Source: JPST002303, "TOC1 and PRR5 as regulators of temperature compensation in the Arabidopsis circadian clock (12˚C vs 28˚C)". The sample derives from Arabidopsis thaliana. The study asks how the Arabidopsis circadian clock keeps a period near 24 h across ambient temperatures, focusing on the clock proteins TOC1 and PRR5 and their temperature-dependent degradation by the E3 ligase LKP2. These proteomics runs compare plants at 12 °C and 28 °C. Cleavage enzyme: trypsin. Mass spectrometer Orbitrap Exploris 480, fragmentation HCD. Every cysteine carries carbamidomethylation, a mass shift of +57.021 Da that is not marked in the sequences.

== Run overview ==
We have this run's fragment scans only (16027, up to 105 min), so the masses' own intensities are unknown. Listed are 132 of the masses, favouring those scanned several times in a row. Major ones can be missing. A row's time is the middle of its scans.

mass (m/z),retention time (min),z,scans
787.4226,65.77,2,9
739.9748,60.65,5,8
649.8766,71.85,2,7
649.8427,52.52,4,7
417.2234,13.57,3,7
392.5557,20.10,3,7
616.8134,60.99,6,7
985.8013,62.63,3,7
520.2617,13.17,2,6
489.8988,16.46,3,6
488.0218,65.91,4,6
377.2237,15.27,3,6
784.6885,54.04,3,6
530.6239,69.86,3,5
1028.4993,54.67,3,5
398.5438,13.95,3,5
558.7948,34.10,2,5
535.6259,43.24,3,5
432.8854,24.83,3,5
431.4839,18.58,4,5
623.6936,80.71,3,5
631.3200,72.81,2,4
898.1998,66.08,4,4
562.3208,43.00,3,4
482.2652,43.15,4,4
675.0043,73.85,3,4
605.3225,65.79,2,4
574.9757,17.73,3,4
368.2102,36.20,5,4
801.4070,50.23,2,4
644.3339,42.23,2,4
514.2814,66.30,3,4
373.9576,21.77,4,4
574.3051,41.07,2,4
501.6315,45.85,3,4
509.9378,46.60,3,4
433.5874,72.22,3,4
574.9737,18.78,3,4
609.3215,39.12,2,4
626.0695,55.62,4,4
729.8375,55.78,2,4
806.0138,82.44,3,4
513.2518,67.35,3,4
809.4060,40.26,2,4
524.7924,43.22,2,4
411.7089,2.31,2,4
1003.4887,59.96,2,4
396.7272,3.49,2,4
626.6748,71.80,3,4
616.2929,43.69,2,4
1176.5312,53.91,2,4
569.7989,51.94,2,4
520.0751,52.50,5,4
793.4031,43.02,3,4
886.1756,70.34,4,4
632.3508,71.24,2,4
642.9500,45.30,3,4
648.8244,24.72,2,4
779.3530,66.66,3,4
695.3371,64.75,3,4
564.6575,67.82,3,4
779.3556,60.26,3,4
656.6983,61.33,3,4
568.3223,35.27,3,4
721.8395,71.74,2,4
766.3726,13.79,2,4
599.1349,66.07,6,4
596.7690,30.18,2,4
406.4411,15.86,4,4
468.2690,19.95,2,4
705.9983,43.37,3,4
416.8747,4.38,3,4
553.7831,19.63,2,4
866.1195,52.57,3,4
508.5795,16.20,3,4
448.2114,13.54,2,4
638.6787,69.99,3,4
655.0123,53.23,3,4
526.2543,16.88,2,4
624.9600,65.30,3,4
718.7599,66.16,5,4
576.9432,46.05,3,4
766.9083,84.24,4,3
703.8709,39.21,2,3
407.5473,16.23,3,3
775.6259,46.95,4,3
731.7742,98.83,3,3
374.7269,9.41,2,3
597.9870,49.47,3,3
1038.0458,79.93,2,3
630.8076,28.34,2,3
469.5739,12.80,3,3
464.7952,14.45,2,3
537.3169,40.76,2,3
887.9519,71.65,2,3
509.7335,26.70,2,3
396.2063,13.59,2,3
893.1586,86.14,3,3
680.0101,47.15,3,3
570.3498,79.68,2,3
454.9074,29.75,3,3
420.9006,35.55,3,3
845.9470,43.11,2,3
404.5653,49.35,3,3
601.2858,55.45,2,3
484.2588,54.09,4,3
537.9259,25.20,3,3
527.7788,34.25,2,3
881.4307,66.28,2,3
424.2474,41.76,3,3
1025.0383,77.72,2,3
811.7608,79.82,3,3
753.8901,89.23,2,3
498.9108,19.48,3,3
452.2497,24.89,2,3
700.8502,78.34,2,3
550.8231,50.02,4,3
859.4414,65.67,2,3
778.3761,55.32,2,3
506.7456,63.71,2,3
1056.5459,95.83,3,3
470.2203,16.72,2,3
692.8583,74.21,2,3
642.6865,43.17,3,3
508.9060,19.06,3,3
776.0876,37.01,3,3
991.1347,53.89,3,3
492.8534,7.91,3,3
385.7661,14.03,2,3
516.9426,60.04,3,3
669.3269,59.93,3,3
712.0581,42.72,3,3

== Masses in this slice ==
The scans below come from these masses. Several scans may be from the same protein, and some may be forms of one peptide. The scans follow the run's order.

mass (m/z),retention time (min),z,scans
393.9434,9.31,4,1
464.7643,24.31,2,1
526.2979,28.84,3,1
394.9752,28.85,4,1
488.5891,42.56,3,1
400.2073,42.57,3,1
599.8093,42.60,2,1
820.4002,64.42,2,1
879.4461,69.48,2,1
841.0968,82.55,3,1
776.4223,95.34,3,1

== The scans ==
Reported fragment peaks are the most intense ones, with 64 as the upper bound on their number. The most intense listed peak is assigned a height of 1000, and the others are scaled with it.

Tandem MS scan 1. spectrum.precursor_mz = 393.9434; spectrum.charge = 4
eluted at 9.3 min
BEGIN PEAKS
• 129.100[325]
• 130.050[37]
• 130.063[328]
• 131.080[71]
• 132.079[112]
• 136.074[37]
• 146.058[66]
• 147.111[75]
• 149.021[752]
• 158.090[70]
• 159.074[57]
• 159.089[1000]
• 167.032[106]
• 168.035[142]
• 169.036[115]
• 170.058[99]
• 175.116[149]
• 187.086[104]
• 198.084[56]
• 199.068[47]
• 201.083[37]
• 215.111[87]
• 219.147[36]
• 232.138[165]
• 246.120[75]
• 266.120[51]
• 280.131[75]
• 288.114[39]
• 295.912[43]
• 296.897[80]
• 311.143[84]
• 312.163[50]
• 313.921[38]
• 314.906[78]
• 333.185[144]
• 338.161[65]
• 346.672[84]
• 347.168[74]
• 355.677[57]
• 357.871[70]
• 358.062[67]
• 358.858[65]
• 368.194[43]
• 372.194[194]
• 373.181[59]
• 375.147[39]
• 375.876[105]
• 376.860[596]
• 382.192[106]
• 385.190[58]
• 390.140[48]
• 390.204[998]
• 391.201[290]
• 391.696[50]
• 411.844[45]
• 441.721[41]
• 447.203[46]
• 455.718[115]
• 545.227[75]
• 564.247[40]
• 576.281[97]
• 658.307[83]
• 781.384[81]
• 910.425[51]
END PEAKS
Assigned peaks: {"int SA-CO": 131.080, "b4(3+)": 132.079, "y1-NH3": 158.090, "int SA": 159.074, "Imm-W": 159.089, "y1": 175.116, "int AE": 201.083, "y2-NH3": 215.111, "y2": 232.138, "int HQ": 266.120, "y5-NH3(2+)": 280.131, "int SAE": 288.114, "b6(2+)": 312.163, "y3": 333.185, "b7-H2O(2+)": 346.672, "b7-NH3(2+)": 347.168, "b7(2+)": 355.677, "y4-H2O": 372.194, "y4-NH3": 373.181, "int SAES": 375.147, "b8-H2O(2+)": 382.192, "y4": 390.204, "b8(2+)": 391.201, "b9-NH3(2+)": 447.203, "b9(2+)": 455.718, "y5": 576.281, "b8": 781.384, "b9": 910.425}
Putative peptide: KAGHQTSAESWGTGR
How sure: 99%
Alternatives: none

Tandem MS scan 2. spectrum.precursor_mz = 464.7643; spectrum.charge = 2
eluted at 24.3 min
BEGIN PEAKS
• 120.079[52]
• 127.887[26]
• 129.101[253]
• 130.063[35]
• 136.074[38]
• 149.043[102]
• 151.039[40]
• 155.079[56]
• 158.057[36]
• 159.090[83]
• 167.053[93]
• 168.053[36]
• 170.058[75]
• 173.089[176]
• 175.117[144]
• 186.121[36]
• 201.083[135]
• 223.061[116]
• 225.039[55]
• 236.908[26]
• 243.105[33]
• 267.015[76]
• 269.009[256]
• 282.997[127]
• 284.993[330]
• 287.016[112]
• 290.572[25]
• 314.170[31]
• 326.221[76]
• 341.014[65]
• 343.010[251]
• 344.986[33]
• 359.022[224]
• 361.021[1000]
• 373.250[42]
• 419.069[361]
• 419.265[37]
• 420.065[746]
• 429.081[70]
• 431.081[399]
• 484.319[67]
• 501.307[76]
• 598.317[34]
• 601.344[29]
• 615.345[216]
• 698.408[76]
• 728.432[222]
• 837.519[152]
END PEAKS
Assigned peaks: {"a2": 173.089, "y1": 175.117, "b2": 201.083, "b3": 314.170, "y3": 373.250, "y4": 501.307, "y5-NH3": 598.317, "y5": 615.345, "y6": 728.432}
Putative peptide: AELNQVVR
How sure: 99%
Alternatives: none

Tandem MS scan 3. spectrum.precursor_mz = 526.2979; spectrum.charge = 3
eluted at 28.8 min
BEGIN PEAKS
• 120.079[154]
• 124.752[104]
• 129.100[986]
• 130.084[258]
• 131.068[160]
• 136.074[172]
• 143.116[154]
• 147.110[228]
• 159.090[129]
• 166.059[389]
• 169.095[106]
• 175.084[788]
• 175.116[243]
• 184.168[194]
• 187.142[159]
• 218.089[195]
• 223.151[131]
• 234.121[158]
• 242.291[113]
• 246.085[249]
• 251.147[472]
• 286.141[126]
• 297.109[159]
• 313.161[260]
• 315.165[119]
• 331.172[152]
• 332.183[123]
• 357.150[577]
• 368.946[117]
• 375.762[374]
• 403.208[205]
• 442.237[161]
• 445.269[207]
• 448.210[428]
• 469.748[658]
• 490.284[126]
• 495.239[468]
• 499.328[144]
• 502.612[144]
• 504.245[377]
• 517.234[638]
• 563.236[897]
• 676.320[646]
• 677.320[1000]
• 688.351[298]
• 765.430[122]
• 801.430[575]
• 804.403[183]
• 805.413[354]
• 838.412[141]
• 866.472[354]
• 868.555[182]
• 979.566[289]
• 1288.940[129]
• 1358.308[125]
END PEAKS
Assigned peaks: {"a2": 143.116, "y1": 175.116, "b3": 286.141, "y8(2+)": 490.284, "y4": 499.328, "y6": 765.430, "y7": 866.472, "y8": 979.566}
Putative peptide: VADAQIITEHPVKR
How sure: 90%
Alternatives: none

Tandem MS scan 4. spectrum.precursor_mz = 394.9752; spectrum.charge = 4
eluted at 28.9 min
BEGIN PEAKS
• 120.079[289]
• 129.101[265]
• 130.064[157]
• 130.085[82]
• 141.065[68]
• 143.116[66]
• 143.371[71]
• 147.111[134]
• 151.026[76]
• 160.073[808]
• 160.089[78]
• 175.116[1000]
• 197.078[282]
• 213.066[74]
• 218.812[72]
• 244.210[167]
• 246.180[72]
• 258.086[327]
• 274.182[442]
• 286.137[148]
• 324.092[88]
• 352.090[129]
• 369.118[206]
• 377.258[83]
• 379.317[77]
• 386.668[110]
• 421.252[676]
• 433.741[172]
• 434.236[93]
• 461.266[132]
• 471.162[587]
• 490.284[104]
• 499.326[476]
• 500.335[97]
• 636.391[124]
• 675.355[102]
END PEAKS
Same neutral mass as scan 3, in a different charge state and at about the same time. Shared peaks include that scan's b3, y1, y4 and y8(2+).
Assigned peaks: {"a2": 143.116, "y1": 175.116, "b3": 286.137, "y7(2+)": 433.741, "y8(2+)": 490.284, "y4": 499.326, "y5": 636.391}
Putative peptide: VADAQIITEHPVKR
How sure: 90%
Alternatives: none

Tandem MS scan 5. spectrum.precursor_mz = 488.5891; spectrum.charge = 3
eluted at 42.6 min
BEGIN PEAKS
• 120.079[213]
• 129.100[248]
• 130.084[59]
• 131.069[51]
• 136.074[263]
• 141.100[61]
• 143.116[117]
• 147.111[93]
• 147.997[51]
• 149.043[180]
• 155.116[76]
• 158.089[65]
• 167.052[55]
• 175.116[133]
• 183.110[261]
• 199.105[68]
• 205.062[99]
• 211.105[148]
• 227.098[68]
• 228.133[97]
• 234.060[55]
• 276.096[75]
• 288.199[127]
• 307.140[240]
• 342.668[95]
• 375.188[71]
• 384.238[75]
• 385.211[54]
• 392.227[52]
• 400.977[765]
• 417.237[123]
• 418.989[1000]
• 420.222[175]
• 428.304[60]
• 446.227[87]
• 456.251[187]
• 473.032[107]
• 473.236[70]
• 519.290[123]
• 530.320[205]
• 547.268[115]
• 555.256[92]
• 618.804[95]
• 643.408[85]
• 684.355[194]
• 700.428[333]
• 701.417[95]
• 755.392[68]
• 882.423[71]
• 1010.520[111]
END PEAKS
Assigned peaks: {"Imm-F": 120.079, "y1-H2O": 129.100, "y1-NH3": 130.084, "y1": 147.111, "b2-NH3": 211.105, "b2": 228.133, "y2": 307.140, "y3": 420.222, "b8(2+)": 473.236, "y4": 519.290, "y10(2+)": 618.804, "y7": 882.423, "y8": 1010.520}
Putative peptide: LNPEKDTFVLCK
How sure: 99%
Alternatives: none

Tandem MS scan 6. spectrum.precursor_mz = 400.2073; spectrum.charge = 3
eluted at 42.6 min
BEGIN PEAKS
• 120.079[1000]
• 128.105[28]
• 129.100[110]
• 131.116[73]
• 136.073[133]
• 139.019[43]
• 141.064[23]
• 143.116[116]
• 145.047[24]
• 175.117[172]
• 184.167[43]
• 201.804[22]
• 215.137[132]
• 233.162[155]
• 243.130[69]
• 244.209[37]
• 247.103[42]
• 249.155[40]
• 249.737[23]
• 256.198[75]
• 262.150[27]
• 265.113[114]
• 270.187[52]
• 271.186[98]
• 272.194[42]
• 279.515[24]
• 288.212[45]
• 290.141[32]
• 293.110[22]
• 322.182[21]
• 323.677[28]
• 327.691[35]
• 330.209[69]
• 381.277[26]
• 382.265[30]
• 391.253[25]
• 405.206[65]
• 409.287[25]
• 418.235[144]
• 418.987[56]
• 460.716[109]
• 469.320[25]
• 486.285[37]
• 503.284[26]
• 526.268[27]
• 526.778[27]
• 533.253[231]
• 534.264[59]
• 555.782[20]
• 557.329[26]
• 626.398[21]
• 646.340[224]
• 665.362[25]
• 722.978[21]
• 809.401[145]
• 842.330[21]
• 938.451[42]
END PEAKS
Assigned peaks: {"Imm-F": 120.079, "Imm-Y": 136.073, "y1": 175.117, "int LE-CO": 215.137, "a2": 233.162, "int LE": 243.130, "int EY-CO": 265.113, "y2": 290.141, "int EY": 293.110, "y5(2+)": 323.677, "y6(2+)": 405.206, "y3": 418.235, "y7-H2O(2+)": 460.716, "y8(2+)": 526.268, "y4": 533.253, "y5": 646.340, "y6": 809.401, "y7": 938.451}
Putative peptide: FLEYLDKDR
How sure: 99%
Alternatives: none

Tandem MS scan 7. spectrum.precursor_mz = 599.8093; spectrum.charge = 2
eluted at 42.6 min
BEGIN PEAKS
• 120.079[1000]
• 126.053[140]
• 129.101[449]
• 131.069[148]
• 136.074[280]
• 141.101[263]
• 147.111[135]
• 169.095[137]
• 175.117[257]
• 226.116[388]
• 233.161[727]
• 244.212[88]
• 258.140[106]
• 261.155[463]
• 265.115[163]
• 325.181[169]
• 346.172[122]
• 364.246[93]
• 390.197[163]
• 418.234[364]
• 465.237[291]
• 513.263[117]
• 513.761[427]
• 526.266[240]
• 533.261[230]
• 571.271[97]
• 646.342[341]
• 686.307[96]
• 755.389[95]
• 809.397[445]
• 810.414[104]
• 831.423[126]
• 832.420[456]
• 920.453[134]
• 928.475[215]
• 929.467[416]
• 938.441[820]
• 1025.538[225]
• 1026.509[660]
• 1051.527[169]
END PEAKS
Same neutral mass as scan 6, at another charge and at about the same time. Recurring here: scan 6's y1, y3, y4, y5, y6, y7 and y8(2+).
Assigned peaks: {"Imm-F": 120.079, "Imm-Y": 136.074, "y1": 175.117, "a2": 233.161, "b2": 261.155, "b3": 390.197, "y3": 418.234, "y8(2+)": 526.266, "y4": 533.261, "y5": 646.342, "y6": 809.397, "y7": 938.441, "y8": 1051.527}
Putative peptide: FLEYLDKDR
How sure: 99%
Alternatives: none

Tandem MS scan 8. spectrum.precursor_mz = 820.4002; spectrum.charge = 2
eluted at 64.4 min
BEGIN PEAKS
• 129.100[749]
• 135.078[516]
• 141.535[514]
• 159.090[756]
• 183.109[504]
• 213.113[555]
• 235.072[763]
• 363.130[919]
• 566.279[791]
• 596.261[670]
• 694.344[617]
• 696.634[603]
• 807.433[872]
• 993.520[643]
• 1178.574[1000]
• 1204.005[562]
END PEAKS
Assigned peaks: {"y1-H2O": 129.100, "Imm-W": 159.090, "b2": 235.072, "b3": 363.130, "y5": 566.279, "y6": 694.344, "y7": 807.433, "y8": 993.520, "y10": 1178.574}
Putative peptide: SM[Oxidation]QVANWLQSQGFK
How sure: 90%
Alternatives: none

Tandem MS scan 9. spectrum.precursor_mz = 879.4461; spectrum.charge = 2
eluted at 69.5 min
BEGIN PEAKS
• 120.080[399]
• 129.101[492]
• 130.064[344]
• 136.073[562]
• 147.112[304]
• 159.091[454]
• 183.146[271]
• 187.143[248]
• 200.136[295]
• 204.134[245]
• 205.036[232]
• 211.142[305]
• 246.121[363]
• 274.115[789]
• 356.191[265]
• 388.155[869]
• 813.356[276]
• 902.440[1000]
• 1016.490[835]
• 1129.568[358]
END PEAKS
Assigned peaks: {"y1-H2O": 129.101, "y1": 147.112, "Imm-W": 159.091, "y2": 204.134, "a2": 246.121, "b2": 274.115, "int NIQ": 356.191, "b3": 388.155, "y10": 902.440, "y11": 1016.490, "y12": 1129.568}
Putative peptide: SWNIQINPSGLGTGEGK
How sure: 90%
Alternatives: none

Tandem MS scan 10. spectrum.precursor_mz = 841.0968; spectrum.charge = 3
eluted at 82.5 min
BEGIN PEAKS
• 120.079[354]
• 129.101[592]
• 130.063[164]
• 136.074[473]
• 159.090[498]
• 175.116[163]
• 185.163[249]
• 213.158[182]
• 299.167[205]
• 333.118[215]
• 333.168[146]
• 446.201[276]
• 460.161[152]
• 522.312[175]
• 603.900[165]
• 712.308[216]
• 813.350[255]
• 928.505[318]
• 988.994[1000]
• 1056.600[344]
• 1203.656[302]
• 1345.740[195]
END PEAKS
Assigned peaks: {"Imm-F": 120.079, "y1": 175.116, "b3": 299.167, "int GQM[Oxidation]": 333.118, "b4": 446.201, "y8": 928.505, "y17(2+)": 988.994, "y9": 1056.600, "y10": 1203.656, "y12": 1345.740}
Putative peptide: LGQM[Oxidation]VPEFEEAAFKAELNQVVR
How sure: 90%
Alternatives: none

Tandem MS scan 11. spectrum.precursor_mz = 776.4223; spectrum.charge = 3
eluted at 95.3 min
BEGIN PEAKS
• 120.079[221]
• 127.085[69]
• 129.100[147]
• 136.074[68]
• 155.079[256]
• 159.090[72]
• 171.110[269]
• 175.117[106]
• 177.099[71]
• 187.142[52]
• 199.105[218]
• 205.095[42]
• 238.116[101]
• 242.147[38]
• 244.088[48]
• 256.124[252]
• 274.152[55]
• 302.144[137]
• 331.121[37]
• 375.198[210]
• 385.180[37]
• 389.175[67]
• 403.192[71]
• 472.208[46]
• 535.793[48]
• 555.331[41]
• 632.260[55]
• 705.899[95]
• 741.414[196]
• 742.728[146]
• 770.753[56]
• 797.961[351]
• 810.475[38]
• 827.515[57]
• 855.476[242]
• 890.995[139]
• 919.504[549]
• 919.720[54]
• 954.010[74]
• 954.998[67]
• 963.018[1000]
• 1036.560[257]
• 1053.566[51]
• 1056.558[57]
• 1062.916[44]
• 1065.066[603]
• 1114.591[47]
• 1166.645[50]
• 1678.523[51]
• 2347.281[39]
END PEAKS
Assigned peaks: {"Imm-F": 120.079, "int PG-CO": 127.085, "int PG": 155.079, "a2": 171.110, "y1": 175.117, "int GF-CO": 177.099, "b2": 199.105, "int GF": 205.095, "b3-H2O": 238.116, "int LAG": 242.147, "int NE": 244.088, "b3": 256.124, "int PGF": 302.144, "int SGAD": 331.121, "a4": 375.198, "b4-H2O": 385.180, "int PGFS": 389.175, "b4": 403.192, "b5-H2O": 472.208, "y5-NH3": 555.331, "y13(2+)": 705.899, "y14(2+)": 741.414, "y22(3+)": 742.728, "y15(2+)": 797.961, "y8-NH3": 810.475, "y8": 827.515, "y16(2+)": 855.476, "y17(2+)": 890.995, "y18(2+)": 919.504, "y19-H2O(2+)": 954.010, "y19(2+)": 963.018, "y20(2+)": 1036.560, "y10-NH3": 1053.566, "y21-NH3(2+)": 1056.558, "y21(2+)": 1065.066, "y11-NH3": 1166.645}
Putative peptide: TPGFSGADLANLLNEAAILAGRR
How sure: 90%
Alternatives: none

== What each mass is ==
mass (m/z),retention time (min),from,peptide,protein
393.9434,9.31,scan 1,KAGHQTSAESWGTGR,RPL4D (or a close relative)
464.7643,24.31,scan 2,AELNQVVR,At5g19370
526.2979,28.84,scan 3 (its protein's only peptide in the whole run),VADAQIITEHPVKR,PFP-ALPHA2 (rests on one peptide)
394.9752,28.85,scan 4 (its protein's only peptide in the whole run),VADAQIITEHPVKR,PFP-ALPHA2 (rests on one peptide)
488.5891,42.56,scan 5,LNPEKDTFVLCK,At5g19370
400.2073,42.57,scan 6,FLEYLDKDR,FTSH2
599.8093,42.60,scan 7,FLEYLDKDR,FTSH2
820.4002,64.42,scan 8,SM[Oxidation]QVANWLQSQGFK,At5g19370
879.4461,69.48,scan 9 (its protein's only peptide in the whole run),SWNIQINPSGLGTGEGK,MATH domain-containing protein (A0A384KW99) (rests on one peptide)
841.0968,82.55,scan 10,LGQM[Oxidation]VPEFEEAAFKAELNQVVR,At5g19370
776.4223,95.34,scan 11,TPGFSGADLANLLNEAAILAGRR,FTSH2 (or a close relative)

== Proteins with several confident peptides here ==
- Scans 2, 5, 8 and 10: 4 peptides of Rhodanese-like/PpiC domain-containing protein 12, chloroplastic (At5g19370, Q93WI0). These scans cover residues 148-169, 247-258 and 263-276 of its 299 residues.
- Scans 6, 7 and 11: 2 peptides of ATP-dependent zinc metalloprotease FTSH 2, chloroplastic (FTSH2, O80860). These scans cover residues 97-105 and 428-450 of its 695 residues. 1 of the peptides could also come from a close relative.